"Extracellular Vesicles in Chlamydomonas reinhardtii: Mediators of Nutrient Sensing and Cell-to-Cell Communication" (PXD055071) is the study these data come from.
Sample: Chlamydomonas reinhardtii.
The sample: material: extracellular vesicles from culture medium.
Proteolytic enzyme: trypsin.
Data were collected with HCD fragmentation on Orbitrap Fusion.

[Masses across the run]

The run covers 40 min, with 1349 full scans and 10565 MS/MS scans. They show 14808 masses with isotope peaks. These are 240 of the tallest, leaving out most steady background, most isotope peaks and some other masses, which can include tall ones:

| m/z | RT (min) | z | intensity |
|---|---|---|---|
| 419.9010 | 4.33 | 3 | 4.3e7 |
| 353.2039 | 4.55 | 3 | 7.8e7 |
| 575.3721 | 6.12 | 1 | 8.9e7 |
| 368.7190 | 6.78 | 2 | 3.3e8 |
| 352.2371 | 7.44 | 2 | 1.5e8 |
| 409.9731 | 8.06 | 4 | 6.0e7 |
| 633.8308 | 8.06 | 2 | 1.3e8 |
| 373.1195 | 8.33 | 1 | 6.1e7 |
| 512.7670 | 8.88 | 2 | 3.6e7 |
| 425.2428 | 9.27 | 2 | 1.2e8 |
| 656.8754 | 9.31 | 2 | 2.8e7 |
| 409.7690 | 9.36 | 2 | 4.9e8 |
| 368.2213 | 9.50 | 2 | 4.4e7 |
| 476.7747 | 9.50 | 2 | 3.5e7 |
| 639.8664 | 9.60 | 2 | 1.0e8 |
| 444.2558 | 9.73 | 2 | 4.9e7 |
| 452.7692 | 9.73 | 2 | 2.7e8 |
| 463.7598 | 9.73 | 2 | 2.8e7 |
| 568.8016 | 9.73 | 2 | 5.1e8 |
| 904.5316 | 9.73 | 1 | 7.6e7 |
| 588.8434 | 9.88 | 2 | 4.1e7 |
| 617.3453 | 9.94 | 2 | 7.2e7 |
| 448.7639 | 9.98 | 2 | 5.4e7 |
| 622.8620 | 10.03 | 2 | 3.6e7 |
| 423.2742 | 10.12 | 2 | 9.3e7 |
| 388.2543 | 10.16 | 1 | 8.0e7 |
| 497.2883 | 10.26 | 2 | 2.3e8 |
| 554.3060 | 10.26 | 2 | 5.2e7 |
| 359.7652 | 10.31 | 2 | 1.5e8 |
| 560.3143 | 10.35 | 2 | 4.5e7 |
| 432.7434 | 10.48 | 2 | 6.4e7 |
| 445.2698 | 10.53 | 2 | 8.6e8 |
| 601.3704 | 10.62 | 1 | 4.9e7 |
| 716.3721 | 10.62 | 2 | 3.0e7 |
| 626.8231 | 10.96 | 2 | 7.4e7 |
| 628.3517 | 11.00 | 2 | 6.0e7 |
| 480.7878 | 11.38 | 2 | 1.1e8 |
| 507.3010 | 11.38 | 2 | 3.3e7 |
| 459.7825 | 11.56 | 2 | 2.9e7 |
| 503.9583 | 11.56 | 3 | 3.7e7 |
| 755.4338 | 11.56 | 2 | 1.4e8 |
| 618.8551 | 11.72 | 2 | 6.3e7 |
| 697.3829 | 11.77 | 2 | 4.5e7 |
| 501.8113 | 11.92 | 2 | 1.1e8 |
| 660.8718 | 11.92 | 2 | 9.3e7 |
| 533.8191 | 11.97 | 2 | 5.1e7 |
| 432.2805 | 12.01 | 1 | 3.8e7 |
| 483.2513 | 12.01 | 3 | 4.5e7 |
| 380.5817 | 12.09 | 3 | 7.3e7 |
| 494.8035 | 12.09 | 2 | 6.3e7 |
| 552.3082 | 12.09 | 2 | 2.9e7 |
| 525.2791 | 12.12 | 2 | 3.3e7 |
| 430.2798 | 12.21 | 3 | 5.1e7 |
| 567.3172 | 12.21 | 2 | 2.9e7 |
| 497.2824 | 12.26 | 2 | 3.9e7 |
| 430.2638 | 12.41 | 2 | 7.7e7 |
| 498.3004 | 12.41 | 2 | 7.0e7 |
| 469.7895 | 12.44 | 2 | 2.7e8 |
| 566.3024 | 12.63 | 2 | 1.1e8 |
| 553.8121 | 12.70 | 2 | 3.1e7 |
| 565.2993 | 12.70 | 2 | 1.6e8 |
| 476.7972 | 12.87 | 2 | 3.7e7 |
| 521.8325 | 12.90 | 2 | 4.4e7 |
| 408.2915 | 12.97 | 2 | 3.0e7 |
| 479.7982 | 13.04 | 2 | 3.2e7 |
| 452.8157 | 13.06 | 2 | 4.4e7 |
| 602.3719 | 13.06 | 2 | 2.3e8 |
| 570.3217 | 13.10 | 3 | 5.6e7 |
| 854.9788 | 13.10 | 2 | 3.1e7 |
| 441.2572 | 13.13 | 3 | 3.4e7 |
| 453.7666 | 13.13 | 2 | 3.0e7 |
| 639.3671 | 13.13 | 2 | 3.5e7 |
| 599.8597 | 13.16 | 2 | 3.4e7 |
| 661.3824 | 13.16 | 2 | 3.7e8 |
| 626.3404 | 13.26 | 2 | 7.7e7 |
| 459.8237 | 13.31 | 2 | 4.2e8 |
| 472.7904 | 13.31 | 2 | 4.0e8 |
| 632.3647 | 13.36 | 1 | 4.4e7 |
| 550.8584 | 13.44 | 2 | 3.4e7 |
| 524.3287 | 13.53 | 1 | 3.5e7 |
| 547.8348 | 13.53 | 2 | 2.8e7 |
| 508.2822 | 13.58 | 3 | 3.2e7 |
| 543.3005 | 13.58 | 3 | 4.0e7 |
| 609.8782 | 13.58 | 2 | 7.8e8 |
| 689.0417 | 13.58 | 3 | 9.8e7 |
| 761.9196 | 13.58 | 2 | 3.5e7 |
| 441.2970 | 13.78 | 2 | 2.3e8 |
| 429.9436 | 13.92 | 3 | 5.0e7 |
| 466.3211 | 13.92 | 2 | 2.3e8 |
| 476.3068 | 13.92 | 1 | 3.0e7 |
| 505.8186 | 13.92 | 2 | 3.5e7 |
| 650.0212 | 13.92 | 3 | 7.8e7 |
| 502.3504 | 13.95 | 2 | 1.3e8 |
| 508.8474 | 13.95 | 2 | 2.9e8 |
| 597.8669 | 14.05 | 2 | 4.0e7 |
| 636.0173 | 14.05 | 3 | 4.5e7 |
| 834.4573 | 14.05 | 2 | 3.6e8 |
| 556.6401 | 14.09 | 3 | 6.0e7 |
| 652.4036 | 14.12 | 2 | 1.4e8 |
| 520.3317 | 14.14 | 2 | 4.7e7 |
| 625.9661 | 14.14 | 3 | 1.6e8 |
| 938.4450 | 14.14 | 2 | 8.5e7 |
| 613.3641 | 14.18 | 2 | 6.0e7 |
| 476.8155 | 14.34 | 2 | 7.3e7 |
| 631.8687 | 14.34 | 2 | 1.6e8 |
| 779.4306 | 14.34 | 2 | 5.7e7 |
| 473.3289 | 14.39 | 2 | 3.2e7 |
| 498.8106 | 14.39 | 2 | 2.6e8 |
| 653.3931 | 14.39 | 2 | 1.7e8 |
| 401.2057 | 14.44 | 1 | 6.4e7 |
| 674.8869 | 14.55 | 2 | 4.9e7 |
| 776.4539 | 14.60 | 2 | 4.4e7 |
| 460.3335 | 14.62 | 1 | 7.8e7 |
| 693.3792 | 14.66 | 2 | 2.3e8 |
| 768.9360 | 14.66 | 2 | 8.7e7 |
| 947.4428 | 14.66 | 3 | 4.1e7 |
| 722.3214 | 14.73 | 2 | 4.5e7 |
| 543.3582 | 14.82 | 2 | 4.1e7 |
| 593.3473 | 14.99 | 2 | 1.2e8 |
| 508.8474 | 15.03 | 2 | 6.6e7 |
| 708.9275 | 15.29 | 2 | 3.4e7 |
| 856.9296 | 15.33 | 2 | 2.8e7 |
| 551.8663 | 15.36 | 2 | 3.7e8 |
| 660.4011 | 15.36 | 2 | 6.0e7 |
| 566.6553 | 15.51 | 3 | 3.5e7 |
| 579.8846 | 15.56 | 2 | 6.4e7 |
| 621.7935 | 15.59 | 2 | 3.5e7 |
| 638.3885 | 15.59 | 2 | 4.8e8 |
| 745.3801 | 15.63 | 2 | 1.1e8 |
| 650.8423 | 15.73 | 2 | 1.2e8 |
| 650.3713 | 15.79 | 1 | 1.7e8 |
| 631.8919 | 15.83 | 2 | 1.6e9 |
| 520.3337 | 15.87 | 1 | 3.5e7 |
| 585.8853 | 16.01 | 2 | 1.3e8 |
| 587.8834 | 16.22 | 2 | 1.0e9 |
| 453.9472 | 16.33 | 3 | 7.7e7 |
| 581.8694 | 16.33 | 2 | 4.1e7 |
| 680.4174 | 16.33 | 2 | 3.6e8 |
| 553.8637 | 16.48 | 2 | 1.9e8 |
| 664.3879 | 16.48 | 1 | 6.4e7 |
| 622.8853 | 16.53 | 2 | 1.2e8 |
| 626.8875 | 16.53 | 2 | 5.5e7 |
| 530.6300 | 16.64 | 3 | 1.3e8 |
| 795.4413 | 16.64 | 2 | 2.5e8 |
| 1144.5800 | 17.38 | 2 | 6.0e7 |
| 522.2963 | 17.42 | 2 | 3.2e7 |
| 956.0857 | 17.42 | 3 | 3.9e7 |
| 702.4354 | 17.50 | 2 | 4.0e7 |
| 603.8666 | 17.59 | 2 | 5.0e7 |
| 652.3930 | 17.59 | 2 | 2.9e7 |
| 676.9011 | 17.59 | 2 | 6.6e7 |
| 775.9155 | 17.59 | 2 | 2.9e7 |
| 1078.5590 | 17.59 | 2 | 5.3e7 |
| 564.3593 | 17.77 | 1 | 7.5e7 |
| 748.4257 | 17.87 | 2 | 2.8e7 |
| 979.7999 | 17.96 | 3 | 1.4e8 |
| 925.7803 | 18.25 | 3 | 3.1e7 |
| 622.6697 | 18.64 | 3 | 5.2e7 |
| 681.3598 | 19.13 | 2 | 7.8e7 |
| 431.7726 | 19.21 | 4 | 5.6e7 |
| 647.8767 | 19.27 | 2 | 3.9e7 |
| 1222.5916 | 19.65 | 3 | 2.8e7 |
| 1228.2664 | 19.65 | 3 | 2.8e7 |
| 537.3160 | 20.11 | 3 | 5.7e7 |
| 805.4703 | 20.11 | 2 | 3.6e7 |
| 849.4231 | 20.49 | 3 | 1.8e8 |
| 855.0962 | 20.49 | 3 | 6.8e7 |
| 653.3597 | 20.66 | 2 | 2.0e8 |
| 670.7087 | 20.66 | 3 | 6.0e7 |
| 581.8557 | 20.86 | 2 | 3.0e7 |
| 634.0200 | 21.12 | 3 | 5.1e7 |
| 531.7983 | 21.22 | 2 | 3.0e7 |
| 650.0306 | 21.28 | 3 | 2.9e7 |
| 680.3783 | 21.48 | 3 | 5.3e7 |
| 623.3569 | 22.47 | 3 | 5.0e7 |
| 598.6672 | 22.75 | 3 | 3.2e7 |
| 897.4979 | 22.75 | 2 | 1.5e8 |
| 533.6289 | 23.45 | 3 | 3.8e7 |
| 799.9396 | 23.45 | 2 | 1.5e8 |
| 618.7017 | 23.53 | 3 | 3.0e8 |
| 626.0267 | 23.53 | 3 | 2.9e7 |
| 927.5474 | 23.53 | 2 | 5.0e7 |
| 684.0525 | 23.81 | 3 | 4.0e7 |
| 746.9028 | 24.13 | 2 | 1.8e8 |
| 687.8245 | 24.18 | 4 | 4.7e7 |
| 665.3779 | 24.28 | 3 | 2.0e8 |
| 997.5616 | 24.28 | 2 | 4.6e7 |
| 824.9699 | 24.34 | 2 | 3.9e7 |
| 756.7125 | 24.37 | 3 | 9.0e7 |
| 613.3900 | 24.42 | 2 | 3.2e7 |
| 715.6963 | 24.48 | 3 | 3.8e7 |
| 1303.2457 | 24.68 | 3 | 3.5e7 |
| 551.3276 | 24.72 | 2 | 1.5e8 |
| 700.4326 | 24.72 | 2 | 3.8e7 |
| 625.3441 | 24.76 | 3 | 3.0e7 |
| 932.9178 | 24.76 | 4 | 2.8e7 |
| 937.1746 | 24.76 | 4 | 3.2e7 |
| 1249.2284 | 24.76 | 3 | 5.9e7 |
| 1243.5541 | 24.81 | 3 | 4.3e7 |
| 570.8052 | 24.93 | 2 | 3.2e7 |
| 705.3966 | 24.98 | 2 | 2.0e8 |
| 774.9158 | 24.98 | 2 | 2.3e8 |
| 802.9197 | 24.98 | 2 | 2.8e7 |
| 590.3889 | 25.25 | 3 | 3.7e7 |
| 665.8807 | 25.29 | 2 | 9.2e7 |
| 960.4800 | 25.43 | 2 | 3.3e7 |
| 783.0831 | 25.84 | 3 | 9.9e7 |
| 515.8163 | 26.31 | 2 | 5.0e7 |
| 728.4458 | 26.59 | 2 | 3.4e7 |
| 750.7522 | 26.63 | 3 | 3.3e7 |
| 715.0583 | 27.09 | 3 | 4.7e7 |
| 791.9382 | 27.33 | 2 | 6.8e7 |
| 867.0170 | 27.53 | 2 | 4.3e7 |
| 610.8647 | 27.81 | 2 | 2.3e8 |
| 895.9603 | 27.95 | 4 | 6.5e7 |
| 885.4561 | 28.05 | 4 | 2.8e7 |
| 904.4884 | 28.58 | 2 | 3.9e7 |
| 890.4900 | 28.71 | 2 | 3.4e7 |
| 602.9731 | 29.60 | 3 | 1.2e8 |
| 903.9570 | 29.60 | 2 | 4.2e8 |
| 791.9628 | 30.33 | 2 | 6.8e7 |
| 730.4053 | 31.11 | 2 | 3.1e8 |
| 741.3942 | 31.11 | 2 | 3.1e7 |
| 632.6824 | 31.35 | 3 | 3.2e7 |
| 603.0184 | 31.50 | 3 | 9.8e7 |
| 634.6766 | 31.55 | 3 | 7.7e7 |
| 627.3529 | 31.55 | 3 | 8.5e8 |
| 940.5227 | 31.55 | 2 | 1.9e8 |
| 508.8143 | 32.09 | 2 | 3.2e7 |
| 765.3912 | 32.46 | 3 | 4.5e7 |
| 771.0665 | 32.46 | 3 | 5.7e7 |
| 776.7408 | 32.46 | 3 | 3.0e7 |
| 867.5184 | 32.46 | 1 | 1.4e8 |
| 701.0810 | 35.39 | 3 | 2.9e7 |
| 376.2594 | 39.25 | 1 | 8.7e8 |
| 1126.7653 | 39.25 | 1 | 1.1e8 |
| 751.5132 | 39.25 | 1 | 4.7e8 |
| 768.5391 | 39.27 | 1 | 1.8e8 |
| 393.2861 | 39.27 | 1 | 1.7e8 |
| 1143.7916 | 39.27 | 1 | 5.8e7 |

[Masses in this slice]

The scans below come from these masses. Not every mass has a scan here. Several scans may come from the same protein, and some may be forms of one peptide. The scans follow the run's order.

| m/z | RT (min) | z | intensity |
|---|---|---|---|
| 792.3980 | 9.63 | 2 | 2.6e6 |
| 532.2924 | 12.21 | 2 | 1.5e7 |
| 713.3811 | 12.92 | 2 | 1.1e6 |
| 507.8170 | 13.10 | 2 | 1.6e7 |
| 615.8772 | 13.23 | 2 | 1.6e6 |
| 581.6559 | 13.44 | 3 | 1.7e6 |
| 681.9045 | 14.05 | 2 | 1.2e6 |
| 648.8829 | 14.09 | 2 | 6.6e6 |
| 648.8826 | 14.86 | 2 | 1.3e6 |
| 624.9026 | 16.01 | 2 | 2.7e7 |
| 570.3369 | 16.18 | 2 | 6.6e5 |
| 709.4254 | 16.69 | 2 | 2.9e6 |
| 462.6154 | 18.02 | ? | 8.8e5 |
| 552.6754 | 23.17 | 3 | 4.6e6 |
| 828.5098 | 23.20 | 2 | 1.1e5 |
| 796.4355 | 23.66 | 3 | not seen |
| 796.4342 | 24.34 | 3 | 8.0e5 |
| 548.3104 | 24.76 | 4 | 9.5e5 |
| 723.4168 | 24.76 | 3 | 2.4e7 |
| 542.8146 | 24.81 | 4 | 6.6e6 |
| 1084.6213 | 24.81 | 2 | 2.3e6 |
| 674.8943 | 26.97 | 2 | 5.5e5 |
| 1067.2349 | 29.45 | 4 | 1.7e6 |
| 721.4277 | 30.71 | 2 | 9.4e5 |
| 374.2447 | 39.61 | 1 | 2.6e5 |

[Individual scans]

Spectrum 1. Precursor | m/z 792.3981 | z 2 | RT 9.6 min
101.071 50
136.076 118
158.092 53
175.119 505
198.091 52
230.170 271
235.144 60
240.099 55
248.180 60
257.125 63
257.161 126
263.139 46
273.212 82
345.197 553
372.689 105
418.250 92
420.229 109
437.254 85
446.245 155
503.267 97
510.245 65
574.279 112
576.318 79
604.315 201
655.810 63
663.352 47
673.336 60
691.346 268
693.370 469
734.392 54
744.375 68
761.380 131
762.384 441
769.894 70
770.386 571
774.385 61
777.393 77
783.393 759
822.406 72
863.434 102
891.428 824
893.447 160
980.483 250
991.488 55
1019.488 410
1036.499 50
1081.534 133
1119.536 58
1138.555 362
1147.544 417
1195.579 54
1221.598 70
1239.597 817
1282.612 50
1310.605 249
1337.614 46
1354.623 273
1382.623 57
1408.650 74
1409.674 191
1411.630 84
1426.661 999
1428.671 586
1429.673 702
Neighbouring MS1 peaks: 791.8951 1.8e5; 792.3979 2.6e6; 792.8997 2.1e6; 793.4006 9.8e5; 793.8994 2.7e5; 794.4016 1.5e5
Proposed peptide: (+229.16)-DTGTSAEQQYVR [99%]
From: Cullin family profile domain-containing protein (CHLRE_17g734400v5, A0A2K3CR94)
Explained peaks:
mz,ion
891.428,b7
1239.597,y11
783.393,prec-H2O++
345.197,b1
175.119,y1
693.370,y5
762.384,b6
1147.544,b9
1019.488,b8
1138.555,y10
230.170,intact tag
691.346,b5
980.483,y8
1310.605,b10
604.315,b4
1409.674,b11
893.447,y7
446.245,b2
1081.534,y9
257.161,y2-NH3
136.076,imm Y
420.229,y3-NH3
863.434,a7
503.267,b3
418.250,a2
437.254,y3
576.318,a4
822.406,y6
1221.598,y11-H2O
744.375,b6-H2O
257.125,QQ internal
673.336,b5-H2O
235.144,YV-CO internal
991.488,a8
734.392,a6
158.092,y1-NH3
1282.612,a10
101.071,imm Q
663.352,a5
263.139,YV internal

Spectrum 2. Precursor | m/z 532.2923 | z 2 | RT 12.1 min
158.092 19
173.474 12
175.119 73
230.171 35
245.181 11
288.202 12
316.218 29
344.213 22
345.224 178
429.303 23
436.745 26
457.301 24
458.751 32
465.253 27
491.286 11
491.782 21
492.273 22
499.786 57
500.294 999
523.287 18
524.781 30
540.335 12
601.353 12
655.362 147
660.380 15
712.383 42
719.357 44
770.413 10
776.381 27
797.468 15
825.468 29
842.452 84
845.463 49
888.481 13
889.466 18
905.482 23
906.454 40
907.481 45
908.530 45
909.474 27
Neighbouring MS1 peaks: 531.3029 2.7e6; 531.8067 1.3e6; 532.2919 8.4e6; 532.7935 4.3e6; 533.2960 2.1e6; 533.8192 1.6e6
Proposed peptide: (+229.16)-NLM(+15.99)DGLR [99%]
From: Pherophorin domain-containing protein (CHLRE_02g095150v5, A0A2K3E1Y4)
Explained peaks:
mz,ion
500.294,prec-CH4SO++
345.224,y3
655.362,b4-CH4SO
175.119,y1
719.357,b4
712.383,b5-CH4SO
230.171,intact tag
825.468,b6-CH4SO
316.218,a1
776.381,b5
457.301,b2
429.303,a2
344.213,b1
158.092,y1-NH3
523.287,prec-H2O++
889.466,b6
288.202,y2
540.335,b3-CH4SO

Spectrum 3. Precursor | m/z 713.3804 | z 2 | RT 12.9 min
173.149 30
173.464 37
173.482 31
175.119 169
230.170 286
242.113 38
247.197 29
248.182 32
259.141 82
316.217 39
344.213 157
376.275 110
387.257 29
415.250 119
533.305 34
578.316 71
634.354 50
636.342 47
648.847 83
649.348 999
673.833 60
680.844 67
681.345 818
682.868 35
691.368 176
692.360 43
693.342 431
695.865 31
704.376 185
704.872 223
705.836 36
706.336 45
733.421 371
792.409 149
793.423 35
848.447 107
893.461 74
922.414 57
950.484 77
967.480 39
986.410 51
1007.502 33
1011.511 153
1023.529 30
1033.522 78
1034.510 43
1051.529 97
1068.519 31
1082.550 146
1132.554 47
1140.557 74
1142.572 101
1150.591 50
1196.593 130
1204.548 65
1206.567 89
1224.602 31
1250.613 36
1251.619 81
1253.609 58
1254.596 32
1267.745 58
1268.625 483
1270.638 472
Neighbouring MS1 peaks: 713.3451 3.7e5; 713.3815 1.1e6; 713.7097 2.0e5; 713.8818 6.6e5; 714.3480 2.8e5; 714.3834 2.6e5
Proposed peptide: (+229.16)-NAYDVTGTVTR [99%]
From: Uncharacterized protein (CHLRE_09g387900v5, A0A2K3DDQ0)
Explained peaks:
mz,ion
693.342,b4
733.421,y7
230.170,intact tag
704.872,prec-NH3++
704.376,prec-H2O++
175.119,y1
344.213,b1
1011.511,y9
792.409,b5
1082.550,y10
415.250,b2
848.447,y8
1051.529,b8
259.141,y2-NH3
1033.522,b8-H2O
950.484,b7
893.461,b6
578.316,b3
1150.591,b9
634.354,y6
1034.510,b8-NH3
316.217,a1
533.305,y5
1023.529,a8
387.257,a2

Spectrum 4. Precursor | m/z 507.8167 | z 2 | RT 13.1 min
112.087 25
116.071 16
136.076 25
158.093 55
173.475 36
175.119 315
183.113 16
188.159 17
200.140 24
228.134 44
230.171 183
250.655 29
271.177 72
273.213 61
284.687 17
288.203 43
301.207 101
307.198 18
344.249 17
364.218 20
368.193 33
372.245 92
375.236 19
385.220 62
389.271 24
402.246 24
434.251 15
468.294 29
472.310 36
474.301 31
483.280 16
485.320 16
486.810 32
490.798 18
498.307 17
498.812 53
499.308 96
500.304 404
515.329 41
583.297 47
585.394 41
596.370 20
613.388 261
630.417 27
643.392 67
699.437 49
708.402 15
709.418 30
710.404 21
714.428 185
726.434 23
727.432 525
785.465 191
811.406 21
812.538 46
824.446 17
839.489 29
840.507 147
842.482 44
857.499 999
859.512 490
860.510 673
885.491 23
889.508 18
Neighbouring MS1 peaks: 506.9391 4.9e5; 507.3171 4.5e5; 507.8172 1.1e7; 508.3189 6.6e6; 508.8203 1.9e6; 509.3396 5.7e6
Proposed peptide: (+229.16)-AAQLNIR [95%]
From: Uncharacterized protein (CHLRE_06g289550v5, A8J2G4)
Explained peaks:
mz,ion
727.432,b5
500.304,b3
175.119,y1
613.388,b4
714.428,y6
230.171,intact tag
840.507,b6
301.207,b1
499.308,prec-NH3++
372.245,b2
271.177,y2-NH3
643.392,y5
385.220,y3-NH3
273.213,a1
158.093,y1-NH3
498.812,prec-H2O++
699.437,a5
228.134,LN internal
288.203,y2
515.329,y4
585.394,a4
472.310,a3
709.418,b5-H2O
112.087,imm R-NH3
200.140,LN-CO internal
402.246,y3
710.404,b5-NH3
498.307,y4-NH3
344.249,a2
483.280,b3-NH3

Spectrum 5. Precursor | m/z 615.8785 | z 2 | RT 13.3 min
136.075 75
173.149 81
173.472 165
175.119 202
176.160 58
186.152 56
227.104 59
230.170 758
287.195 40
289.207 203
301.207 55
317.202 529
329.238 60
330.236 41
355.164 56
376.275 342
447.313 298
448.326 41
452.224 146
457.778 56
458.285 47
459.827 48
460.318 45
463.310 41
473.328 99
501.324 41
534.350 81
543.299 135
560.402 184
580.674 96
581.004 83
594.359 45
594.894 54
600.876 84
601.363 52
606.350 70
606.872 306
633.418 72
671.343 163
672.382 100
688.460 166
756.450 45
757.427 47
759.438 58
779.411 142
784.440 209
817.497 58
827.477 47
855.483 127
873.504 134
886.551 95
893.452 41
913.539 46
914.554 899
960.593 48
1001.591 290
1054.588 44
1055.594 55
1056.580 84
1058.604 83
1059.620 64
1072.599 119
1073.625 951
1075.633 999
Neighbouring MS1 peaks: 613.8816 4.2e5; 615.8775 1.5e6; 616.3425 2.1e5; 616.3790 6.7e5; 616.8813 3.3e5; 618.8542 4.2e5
Proposed peptide: (+229.16)-SPEQLAK(+229.16) [95%]
From: C-type lectin domain-containing protein (CHLRE_01g002861v5, A0A2K3E4Z2)
Explained peaks:
mz,ion
914.554,y6
230.170,intact tag
317.202,b1
376.275,y1
606.872,prec-H2O++
447.313,y2
784.440,b5
289.207,a1
560.402,y3
688.460,y4
543.299,b3
855.483,b6
817.497,y5
457.778,y6++
355.164,PEQ internal
827.477,a6
756.450,a5

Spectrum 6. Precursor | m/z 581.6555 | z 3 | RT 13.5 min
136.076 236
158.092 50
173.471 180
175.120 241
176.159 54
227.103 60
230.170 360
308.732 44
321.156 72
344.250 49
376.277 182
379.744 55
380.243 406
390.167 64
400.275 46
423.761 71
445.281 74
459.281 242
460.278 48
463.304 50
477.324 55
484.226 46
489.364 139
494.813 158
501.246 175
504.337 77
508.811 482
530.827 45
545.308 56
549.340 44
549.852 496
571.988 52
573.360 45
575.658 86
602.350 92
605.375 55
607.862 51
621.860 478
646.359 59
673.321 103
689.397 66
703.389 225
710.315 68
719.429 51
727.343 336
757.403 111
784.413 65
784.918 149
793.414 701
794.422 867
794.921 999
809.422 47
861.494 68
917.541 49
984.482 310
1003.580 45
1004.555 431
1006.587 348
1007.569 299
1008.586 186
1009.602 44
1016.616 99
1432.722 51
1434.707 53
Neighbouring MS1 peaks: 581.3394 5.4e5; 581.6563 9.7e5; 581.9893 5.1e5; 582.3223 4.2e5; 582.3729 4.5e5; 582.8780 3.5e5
Proposed peptide: (+229.16)-GK(+229.16)DSAVPEYYR [90%]
From: C-type lectin domain-containing protein (CHLRE_01g002861v5, A0A2K3E4Z2)
Explained peaks:
mz,ion
508.811,b6++
621.860,b8++
380.243,b3++
230.170,intact tag
727.343,y5
984.482,y8
459.281,b5++
175.120,y1
136.076,imm Y
703.389,b9++
501.246,y3
784.918,b10++
1016.616,b6
575.658,prec-H2O+++
321.156,y2-NH3
423.761,b4++
710.315,y5-NH3
390.167,PEY internal
158.092,y1-NH3
917.541,b5
484.226,y3-NH3

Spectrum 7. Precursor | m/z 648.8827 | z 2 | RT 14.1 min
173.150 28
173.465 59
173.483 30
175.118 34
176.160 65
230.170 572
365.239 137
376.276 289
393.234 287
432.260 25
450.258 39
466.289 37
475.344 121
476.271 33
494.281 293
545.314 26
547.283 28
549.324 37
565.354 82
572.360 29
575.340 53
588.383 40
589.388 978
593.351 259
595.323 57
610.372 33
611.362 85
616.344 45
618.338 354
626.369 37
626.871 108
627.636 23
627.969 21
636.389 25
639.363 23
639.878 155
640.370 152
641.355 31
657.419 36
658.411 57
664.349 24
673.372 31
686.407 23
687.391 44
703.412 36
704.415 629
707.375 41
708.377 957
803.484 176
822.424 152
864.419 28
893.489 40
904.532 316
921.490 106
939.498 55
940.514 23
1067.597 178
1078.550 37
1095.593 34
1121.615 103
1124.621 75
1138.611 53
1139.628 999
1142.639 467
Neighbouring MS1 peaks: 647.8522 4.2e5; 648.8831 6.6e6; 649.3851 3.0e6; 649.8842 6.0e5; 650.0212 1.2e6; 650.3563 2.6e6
Proposed peptide: (+229.16)-YTVN(+0.98)NVK(+229.16) [99%]
From: Uncharacterized protein (CHLRE_06g289550v5, A8J2G4)
Explained peaks:
mz,ion
589.388,y3
708.377,b4
704.415,y4
230.170,intact tag
904.532,y6
494.281,b2
376.276,y1
393.234,b1
593.351,b3
803.484,y5
639.878,prec-H2O++
822.424,b5
640.370,prec-NH3++
365.239,a1
475.344,y2
921.490,b6
565.354,a3
575.340,b3-H2O
687.391,y4-NH3
893.489,a6
466.289,a2
476.271,b2-H2O
572.360,y3-NH3
686.407,y4-H2O

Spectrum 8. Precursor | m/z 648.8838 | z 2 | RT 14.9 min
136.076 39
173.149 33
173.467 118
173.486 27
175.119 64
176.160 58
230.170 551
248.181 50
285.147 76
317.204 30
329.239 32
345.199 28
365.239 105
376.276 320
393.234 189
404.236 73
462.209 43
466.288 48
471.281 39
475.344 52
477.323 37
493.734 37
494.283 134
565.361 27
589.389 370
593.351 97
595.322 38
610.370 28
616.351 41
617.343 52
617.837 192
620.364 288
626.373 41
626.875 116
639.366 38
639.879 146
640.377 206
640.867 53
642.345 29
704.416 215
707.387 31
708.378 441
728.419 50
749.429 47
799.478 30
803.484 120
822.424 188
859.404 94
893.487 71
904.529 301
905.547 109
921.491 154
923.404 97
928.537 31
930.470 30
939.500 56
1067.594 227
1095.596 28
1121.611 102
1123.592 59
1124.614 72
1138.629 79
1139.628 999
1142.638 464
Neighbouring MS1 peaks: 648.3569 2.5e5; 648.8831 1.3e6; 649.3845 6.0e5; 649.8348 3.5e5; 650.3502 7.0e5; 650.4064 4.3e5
Same precursor as scan 7. Recurring here: scan 7's b5, b6, y1, y2, y3, y4, y5 and y6.
Proposed peptide: (+229.16)-YTVN(+0.98)NVK(+229.16) [99%]
From: Uncharacterized protein (CHLRE_06g289550v5, A8J2G4)
Explained peaks:
mz,ion
230.170,intact tag
708.378,b4
589.389,y3
376.276,y1
904.529,y6
704.416,y4
640.377,prec-H2O++ isotope
393.234,b1
822.424,b5
921.491,b6
639.879,prec-H2O++
494.283,b2
803.484,y5
365.239,a1
593.351,b3
475.344,y2
466.288,a2
136.076,imm Y
565.361,a3

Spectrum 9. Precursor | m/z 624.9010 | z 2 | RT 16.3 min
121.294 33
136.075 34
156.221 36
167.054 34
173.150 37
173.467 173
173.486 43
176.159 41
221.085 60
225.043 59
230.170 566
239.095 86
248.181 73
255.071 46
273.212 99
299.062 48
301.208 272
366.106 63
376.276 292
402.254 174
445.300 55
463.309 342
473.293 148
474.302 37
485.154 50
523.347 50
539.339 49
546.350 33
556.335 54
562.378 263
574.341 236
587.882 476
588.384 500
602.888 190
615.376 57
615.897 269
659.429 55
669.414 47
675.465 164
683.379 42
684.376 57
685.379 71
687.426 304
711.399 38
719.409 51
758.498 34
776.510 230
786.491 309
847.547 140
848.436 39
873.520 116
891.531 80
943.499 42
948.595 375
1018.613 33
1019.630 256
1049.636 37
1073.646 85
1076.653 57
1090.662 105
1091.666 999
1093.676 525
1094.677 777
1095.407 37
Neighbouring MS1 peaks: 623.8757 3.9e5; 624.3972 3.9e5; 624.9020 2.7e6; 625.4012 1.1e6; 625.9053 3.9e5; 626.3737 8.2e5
Proposed peptide: (+229.16)-ATATLVSK(+229.16) [99%]
From: Pherophorin domain-containing protein (CHLRE_02g095150v5, A0A2K3E1Y4)
Explained peaks:
mz,ion
230.170,intact tag
948.595,y7
463.309,y2
786.491,b6
687.426,b5
376.276,y1
301.208,b1
615.897,prec-H2O++
562.378,y3
574.341,b4
776.510,y5
402.254,b2
675.465,y4
473.293,b3
847.547,y6
873.520,b7
273.212,a1
445.300,a3
659.429,a5
556.335,b4-H2O
669.414,b5-H2O
758.498,y5-H2O
546.350,a4

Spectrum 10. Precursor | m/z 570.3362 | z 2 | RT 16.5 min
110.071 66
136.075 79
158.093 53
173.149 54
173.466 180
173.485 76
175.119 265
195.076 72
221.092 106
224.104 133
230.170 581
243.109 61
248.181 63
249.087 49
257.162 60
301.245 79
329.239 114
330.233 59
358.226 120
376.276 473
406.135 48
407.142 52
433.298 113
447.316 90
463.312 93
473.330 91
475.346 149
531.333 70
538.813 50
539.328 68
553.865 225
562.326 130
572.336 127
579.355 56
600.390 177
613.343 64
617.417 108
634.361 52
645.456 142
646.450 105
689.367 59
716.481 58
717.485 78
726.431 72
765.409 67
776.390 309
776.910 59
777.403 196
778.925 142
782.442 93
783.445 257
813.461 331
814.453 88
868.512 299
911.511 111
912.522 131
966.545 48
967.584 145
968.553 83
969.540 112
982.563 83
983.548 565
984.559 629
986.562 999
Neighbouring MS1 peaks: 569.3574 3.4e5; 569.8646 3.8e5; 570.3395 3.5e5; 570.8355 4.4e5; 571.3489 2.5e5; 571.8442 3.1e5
Proposed peptide: unknown

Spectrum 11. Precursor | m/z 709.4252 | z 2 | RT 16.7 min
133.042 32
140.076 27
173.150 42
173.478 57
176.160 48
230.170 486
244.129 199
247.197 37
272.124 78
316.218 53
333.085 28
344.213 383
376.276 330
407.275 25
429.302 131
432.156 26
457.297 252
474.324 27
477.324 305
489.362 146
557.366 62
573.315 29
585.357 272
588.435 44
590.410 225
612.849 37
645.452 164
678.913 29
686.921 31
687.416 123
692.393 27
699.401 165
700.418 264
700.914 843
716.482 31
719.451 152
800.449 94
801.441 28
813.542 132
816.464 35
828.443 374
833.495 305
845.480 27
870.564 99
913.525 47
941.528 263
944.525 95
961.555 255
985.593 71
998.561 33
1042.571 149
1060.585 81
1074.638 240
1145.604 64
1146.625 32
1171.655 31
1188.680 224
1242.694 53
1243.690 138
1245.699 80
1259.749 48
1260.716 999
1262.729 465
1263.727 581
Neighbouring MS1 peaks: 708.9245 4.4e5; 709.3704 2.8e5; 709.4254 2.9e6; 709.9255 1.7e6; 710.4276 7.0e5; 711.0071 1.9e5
Proposed peptide: (+229.16)-NLQNEITK(+229.16) [99%]
From: Coatomer subunit alpha (CHLRE_13g565850v5, A0A2K3CZA0)
Explained peaks:
mz,ion
700.914,prec-NH3++
230.170,intact tag
344.213,b1
828.443,b5
376.276,y1
833.495,y5
477.324,y2
585.357,b3
700.418,prec-H2O++
941.528,b6
961.555,y6
457.297,b2
1074.638,y7
590.410,y3
699.401,b4
719.451,y4
1042.571,b7
429.302,a2
944.525,y6-NH3
800.449,a5
557.366,a3
316.218,a1
816.464,y5-NH3

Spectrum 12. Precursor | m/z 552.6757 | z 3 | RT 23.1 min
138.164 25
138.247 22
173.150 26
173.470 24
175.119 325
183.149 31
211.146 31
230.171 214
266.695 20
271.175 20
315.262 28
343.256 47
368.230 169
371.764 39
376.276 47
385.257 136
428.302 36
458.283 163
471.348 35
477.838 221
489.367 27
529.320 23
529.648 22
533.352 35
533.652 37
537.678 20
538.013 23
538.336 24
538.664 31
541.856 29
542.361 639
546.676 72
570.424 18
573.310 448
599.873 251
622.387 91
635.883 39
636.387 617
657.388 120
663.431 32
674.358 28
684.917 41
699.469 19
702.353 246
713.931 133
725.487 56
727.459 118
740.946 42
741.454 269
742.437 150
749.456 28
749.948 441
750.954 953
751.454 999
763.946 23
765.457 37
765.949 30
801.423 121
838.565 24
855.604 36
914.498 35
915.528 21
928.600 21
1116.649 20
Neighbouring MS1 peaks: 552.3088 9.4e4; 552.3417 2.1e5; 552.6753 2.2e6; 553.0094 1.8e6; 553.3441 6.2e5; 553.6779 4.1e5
Proposed peptide: (+229.16)-LDDEVIK(+229.16)PLR [99%]
From: BAR domain-containing protein (CHLRE_16g653450v5, A0A2K3CT21)
Explained peaks:
mz,ion
542.361,y7++
636.387,b7++
573.310,b3
175.119,y1
741.454,b9++
599.873,y8++
702.353,b4
477.838,y6++
230.171,intact tag
368.230,y3-NH3
458.283,b2
385.257,y3
801.423,b5
657.388,y9++
546.676,prec-H2O+++
725.487,y4-NH3
343.256,b1
684.917,b8++
371.764,y4++
428.302,y5++
855.604,y5
914.498,b6
471.348,IK(+229.16) internal
533.352,y7-H2O++
211.146,PL internal
183.149,PL-CO internal
315.262,a1
674.358,a4
838.565,y5-NH3
271.175,y2-NH3
570.424,VIK(+229.16) internal

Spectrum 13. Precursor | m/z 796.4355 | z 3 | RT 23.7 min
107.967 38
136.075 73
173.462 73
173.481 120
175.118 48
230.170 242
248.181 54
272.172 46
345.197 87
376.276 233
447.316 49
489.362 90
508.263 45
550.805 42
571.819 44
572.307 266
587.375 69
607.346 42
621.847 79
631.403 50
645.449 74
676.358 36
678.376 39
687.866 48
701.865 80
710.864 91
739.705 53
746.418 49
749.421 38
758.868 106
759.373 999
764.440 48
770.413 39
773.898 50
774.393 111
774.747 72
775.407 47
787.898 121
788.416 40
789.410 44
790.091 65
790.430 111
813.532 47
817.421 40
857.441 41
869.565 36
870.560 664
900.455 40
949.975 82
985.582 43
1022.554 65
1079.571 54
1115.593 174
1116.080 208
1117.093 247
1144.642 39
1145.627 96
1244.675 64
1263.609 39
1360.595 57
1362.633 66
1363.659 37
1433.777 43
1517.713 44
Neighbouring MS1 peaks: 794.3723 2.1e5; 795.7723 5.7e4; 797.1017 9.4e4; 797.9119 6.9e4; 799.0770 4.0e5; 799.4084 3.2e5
Proposed peptide: (+229.16)-DYYK(+229.16)DVC(+57.02)N(+0.98)GPAGVLK(+229.16) [99%]
From: Pherophorin domain-containing protein (CHLRE_02g095150v5, A0A2K3E1Y4)
Explained peaks:
mz,ion
759.373,b8++
870.560,y7
572.307,b5++
230.170,intact tag
376.276,y1
790.430,prec-H2O+++
1145.627,y9
489.362,y2
345.197,b1
949.975,b13++
701.865,b7++
621.847,b6++
645.449,y4
136.075,imm Y
1244.675,y10
813.532,y6
508.263,b2
1517.713,b8
985.582,y8
900.455,b12++

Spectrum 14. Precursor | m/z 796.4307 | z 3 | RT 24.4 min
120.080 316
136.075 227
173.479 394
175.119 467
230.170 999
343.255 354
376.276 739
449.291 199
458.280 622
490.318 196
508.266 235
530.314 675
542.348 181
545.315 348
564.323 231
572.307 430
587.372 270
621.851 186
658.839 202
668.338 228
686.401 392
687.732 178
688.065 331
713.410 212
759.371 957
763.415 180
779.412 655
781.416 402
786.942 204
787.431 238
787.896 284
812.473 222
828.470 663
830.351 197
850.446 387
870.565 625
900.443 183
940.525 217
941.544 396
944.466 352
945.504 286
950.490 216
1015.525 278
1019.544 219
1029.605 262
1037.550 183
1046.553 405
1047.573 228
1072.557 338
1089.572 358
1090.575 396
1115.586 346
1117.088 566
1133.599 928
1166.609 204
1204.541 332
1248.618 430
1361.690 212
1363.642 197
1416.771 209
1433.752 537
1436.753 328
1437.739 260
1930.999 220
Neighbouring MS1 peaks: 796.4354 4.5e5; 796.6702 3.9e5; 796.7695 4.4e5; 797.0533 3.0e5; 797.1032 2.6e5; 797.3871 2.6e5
Same precursor as scan 13. Shared peaks include that scan's b2, b5++, b6++, b8++, b12++, y1 and y7.
Proposed peptide: (+229.16)-DYYK(+229.16)DVC(+57.02)N(+0.98)GPAGVLK(+229.16) [90%]
From: Pherophorin domain-containing protein (CHLRE_02g095150v5, A0A2K3E1Y4)
Explained peaks:
mz,ion
230.170,intact tag
759.371,b8++
376.276,y1
870.565,y7
572.307,b5++
787.896,b9++
508.266,b2
136.075,imm Y
940.525,y13++
621.851,b6++
900.443,b12++

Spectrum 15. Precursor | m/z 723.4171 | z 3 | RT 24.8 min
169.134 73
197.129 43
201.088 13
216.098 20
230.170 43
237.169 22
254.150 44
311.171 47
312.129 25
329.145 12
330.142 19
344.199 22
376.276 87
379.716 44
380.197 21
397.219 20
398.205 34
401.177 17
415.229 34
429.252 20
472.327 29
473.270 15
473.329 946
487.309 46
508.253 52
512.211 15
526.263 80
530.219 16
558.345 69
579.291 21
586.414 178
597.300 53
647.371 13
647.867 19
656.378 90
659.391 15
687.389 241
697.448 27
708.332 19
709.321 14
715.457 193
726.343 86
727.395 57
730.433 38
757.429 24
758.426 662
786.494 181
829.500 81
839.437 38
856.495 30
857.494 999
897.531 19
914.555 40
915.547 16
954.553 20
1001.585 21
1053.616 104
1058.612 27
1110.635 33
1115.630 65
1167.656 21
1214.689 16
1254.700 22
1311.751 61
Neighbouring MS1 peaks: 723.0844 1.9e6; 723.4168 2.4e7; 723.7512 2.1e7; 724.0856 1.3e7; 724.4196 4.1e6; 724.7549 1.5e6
Proposed peptide: (+229.16)-SGLAEAVPVGGSQAELPK(+229.16) [99%]
From: Uncharacterized protein (CHLRE_09g396800v5, A0A2K3DD56)
Explained peaks:
mz,ion
857.494,b7
473.329,y2
758.426,b6
687.389,b5
715.457,y4
786.494,y5
586.414,y3
1053.616,b9
656.378,y11++
376.276,y1
829.500,a7
526.263,PVGGSQ internal
169.134,VP-CO internal
558.345,b4
1115.630,y9
1311.751,y11
311.171,PVGG internal
487.309,b3
254.150,PVG internal
197.129,VP internal
230.170,intact tag
914.555,y6
730.433,a6
398.205,PVGGS internal
1110.635,b10
1058.612,y8
697.448,y4-H2O
237.169,y2++
1254.700,b12
1167.656,b11
1001.585,y7
216.098,SQ internal
954.553,b8
647.867,y11-NH3++
897.531,y6-NH3
330.142,GGSQ internal
1214.689,y10
659.391,a5
647.371,y11-H2O++
201.088,AE internal
329.145,QAE internal

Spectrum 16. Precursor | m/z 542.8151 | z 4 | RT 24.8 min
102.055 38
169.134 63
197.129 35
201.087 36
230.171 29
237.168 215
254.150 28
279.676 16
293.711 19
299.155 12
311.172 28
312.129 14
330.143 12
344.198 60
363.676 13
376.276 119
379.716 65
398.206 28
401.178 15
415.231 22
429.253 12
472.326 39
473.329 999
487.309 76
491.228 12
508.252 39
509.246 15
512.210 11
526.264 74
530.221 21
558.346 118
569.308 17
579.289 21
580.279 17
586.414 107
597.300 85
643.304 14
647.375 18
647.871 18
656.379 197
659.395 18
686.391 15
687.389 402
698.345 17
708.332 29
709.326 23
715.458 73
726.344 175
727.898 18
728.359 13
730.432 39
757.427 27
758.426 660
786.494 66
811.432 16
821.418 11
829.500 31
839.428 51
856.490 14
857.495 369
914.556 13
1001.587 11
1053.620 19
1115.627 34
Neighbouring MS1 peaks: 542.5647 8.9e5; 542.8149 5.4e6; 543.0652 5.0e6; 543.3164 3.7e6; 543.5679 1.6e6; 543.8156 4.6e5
Same neutral mass as scan 15, in a different charge state and at about the same time. The peaks in common include scan 15's y2++, y3, y4, y5, y6, y7, y9 and y11++.
Proposed peptide: (+229.16)-SGLAEAVPVGGSQAELPK(+229.16) [99%]
From: Uncharacterized protein (CHLRE_09g396800v5, A0A2K3DD56)
Explained peaks:
mz,ion
473.329,y2
758.426,b6
687.389,b5
857.495,b7
237.168,y2++
656.379,y11++
376.276,y1
558.346,b4
586.414,y3
487.309,b3
526.264,PVGGSQ internal
715.458,y4
786.494,y5
169.134,VP-CO internal
730.432,a6
102.055,imm E
201.087,AE internal
197.129,VP internal
1115.627,y9
829.500,a7
230.171,intact tag
311.172,PVGG internal
254.150,PVG internal
398.206,PVGGS internal
293.711,y3++
1053.620,b9
647.871,y11-NH3++
647.375,y11-H2O++
659.395,a5
914.556,y6
330.143,GGSQ internal
1001.587,y7

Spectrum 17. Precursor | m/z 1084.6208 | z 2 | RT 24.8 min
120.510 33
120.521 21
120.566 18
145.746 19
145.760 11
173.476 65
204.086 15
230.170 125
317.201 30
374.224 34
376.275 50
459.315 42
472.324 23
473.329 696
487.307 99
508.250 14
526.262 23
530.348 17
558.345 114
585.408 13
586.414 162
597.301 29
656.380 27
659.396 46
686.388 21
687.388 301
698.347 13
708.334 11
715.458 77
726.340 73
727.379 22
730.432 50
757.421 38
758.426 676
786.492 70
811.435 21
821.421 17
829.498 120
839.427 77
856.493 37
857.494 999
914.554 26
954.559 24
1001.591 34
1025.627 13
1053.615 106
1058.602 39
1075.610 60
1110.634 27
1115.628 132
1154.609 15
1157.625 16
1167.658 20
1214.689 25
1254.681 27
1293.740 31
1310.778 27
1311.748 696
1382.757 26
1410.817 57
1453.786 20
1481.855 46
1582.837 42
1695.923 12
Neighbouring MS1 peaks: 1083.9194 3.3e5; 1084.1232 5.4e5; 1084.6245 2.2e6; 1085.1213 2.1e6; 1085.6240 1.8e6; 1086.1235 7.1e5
The same neutral mass as scan 15, at another charge and at about the same time. Recurring here: scan 15's y5, y6, y7, y8, y9, y10, y11 and y11++.
Proposed peptide: (+229.16)-SGLAEAVPVGGSQAELPK(+229.16) [99%]
From: Uncharacterized protein (CHLRE_09g396800v5, A0A2K3DD56)
Explained peaks:
mz,ion
857.494,b7
473.329,y2
1311.748,y11
758.426,b6
687.388,b5
586.414,y3
1115.628,y9
230.170,intact tag
829.498,a7
558.345,b4
1053.615,b9
487.307,b3
715.458,y4
786.492,y5
1075.610,prec-H2O++
1410.817,y12
376.275,y1
730.432,a6
659.396,a5
1481.855,y13
459.315,a3
1582.837,b15
1058.602,y8
1001.591,y7
374.224,b2
1293.740,y11-H2O
317.201,b1
1110.634,b10
1254.681,b12
656.380,y11++
1382.757,b13
914.554,y6
1214.689,y10
526.262,PVGGSQ internal
1453.786,b14
1167.658,b11
530.348,a4
1025.627,a9
1695.923,b16

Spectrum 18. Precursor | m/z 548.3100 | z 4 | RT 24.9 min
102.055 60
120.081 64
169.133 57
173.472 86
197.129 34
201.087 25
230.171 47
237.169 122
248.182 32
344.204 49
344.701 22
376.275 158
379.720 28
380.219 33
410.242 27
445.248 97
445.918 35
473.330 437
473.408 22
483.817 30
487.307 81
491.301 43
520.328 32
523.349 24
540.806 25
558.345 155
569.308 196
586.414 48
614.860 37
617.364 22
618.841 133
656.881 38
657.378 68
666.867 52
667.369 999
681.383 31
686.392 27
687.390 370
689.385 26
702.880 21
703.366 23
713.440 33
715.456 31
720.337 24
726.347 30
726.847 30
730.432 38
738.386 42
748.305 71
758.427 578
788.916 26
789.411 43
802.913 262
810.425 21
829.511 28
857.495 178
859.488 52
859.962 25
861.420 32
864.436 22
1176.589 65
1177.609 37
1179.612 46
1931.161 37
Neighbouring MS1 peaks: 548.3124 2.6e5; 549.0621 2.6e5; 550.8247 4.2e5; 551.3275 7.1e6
Relative to scan 16, this peptide measures about 21.98 Da heavier. Shared peaks include that scan's b4, b5, b6, b7, y1, y2, y2++ and y3. Shifted by that mass, divided by the ion's charge: scan 16's y11++ to 667.369.
Proposed peptide: (+229.16)-SGLAEAVPVGGSQAELPK(+229.16) and a sodium ion in place of a proton (+21.982 Da), position not fixed by the fragments [90%]
From: Uncharacterized protein (CHLRE_09g396800v5, A0A2K3DD56)
Explained peaks:
mz,ion
667.369,y11++
758.427,b6
473.330,y2
687.390,b5
569.308,y9++
857.495,b7
376.275,y1
558.345,b4
618.841,y10++
237.169,y2++
487.307,b3
102.055,imm E
169.133,VP-CO internal
586.414,y3
230.171,intact tag
730.432,a6
197.129,VP internal
201.087,AE internal

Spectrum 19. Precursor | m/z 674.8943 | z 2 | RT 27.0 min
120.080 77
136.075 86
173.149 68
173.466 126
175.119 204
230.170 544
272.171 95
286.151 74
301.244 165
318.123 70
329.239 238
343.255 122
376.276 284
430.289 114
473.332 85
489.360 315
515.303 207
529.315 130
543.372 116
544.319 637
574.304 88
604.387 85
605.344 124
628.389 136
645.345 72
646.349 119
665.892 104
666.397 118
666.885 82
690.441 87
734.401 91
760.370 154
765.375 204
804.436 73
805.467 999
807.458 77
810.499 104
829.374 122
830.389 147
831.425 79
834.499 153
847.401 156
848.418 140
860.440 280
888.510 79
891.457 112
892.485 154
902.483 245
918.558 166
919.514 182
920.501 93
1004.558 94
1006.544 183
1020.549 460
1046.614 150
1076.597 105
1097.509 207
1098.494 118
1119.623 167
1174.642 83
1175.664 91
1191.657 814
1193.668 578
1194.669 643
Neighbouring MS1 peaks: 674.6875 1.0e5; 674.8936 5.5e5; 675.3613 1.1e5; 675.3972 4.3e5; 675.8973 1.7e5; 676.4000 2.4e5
Proposed peptide: (+229.16)-VTLFDIQQR [99%]
From: Coatomer subunit alpha (CHLRE_13g565850v5, A0A2K3CZA0)
Explained peaks:
mz,ion
805.467,b5
544.319,y4
230.170,intact tag
1020.549,y8
902.483,y7-NH3
329.239,b1
175.119,y1
919.514,y7
918.558,b6
301.244,a1
1046.614,b7
666.397,prec-H2O++ isotope
543.372,b3
430.289,b2
665.892,prec-H2O++
690.441,b4
120.080,imm F
286.151,y2-NH3

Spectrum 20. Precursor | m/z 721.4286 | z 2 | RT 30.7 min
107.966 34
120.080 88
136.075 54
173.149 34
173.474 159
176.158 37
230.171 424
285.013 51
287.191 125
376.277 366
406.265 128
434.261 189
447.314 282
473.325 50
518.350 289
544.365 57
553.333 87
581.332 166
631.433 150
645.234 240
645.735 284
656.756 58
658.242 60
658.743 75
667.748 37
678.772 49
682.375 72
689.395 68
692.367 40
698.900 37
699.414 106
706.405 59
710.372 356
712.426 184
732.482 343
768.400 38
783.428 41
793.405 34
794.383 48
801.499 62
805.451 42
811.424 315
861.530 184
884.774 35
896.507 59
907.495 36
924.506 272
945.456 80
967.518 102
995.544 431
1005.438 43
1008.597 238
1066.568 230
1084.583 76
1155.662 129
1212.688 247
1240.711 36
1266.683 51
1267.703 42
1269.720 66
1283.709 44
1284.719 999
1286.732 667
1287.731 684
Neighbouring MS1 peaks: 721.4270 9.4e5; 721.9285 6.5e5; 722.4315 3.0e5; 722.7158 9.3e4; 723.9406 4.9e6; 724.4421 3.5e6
Proposed peptide: (+229.16)-GFFETLAAK(+229.16) [99%]
From: Coatomer subunit alpha (CHLRE_13g565850v5, A0A2K3CZA0)
Explained peaks:
mz,ion
995.544,b7
230.171,intact tag
376.277,y1
710.372,b4
732.482,y5
811.424,b5
518.350,y3
447.314,y2
924.506,b6
1008.597,y7
1066.568,b8
434.261,b2
861.530,y6
712.426,prec-H2O++
581.332,b3
631.433,y4
1155.662,y8
406.265,a2
287.191,b1
120.080,imm F
553.333,a3
682.375,a4
896.507,a6
783.428,a5
692.367,b4-H2O
793.405,b5-H2O

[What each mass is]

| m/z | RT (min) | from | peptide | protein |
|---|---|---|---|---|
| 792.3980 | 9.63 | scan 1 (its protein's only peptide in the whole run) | (+229.16)-DTGTSAEQQYVR | Cullin family profile domain-containing protein (A0A2K3CR94) (rests on one peptide) |
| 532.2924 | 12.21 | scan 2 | (+229.16)-NLM(+15.99)DGLR | Pherophorin domain-containing protein (A0A2K3E1Y4) |
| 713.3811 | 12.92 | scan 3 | (+229.16)-NAYDVTGTVTR | Uncharacterized protein (A0A2K3DDQ0) |
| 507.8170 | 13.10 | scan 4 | (+229.16)-AAQLNIR | Uncharacterized protein (A8J2G4) |
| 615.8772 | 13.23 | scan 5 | (+229.16)-SPEQLAK(+229.16) | C-type lectin domain-containing protein (A0A2K3E4Z2) |
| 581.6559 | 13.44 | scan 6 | (+229.16)-GK(+229.16)DSAVPEYYR | C-type lectin domain-containing protein (A0A2K3E4Z2) |
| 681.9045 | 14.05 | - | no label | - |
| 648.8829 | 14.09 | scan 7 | (+229.16)-YTVN(+0.98)NVK(+229.16) | Uncharacterized protein (A8J2G4) |
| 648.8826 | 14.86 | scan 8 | (+229.16)-YTVN(+0.98)NVK(+229.16) | Uncharacterized protein (A8J2G4) |
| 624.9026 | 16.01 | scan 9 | (+229.16)-ATATLVSK(+229.16) | Pherophorin domain-containing protein (A0A2K3E1Y4) |
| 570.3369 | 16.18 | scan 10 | no label | - |
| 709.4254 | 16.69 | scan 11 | (+229.16)-NLQNEITK(+229.16) | Coatomer subunit alpha (A0A2K3CZA0) |
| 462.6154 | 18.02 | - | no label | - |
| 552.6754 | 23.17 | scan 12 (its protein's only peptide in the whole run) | (+229.16)-LDDEVIK(+229.16)PLR | BAR domain-containing protein (A0A2K3CT21) (rests on one peptide) |
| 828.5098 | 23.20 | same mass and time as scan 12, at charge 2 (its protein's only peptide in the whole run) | (+229.16)-LDDEVIK(+229.16)PLR | BAR domain-containing protein (A0A2K3CT21) (rests on one peptide) |
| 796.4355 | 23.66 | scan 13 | (+229.16)-DYYK(+229.16)DVC(+57.02)N(+0.98)GPAGVLK(+229.16) | Pherophorin domain-containing protein (A0A2K3E1Y4) |
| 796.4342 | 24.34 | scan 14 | (+229.16)-DYYK(+229.16)DVC(+57.02)N(+0.98)GPAGVLK(+229.16) | Pherophorin domain-containing protein (A0A2K3E1Y4) |
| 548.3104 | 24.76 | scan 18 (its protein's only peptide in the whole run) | (+229.16)-SGLAEAVPVGGSQAELPK(+229.16) + a sodium ion in place of a proton (+21.982 Da) (site open) | Uncharacterized protein (A0A2K3DD56) (rests on one peptide) |
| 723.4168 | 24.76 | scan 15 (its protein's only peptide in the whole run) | (+229.16)-SGLAEAVPVGGSQAELPK(+229.16) | Uncharacterized protein (A0A2K3DD56) (rests on one peptide) |
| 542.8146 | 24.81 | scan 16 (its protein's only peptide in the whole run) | (+229.16)-SGLAEAVPVGGSQAELPK(+229.16) | Uncharacterized protein (A0A2K3DD56) (rests on one peptide) |
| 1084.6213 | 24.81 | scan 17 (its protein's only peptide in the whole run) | (+229.16)-SGLAEAVPVGGSQAELPK(+229.16) | Uncharacterized protein (A0A2K3DD56) (rests on one peptide) |
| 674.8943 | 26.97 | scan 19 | (+229.16)-VTLFDIQQR | Coatomer subunit alpha (A0A2K3CZA0) |
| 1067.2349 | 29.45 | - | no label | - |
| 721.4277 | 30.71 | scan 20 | (+229.16)-GFFETLAAK(+229.16) | Coatomer subunit alpha (A0A2K3CZA0) |
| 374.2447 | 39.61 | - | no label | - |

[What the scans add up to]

- Scans 2, 9, 13 and 14: 3 peptides of Pherophorin domain-containing protein (CHLRE_02g095150v5, A0A2K3E1Y4). These scans cover residues 87-101, 742-749 and 975-981 of its 1094 residues.
- Scans 4, 7 and 8: 2 peptides of Uncharacterized protein (CHLRE_06g289550v5, A8J2G4). These scans cover residues 75-81 and 113-119 of its 133 residues.
- Scans 5 and 6: 2 peptides of C-type lectin domain-containing protein (CHLRE_01g002861v5, A0A2K3E4Z2). These scans cover residues 1261-1267 and 1475-1485 of its 2722 residues.
- Scans 11, 19 and 20: 3 peptides of Coatomer subunit alpha (CHLRE_13g565850v5, A0A2K3CZA0). These scans cover residues 440-447, 475-483 and 817-825 of its 1245 residues.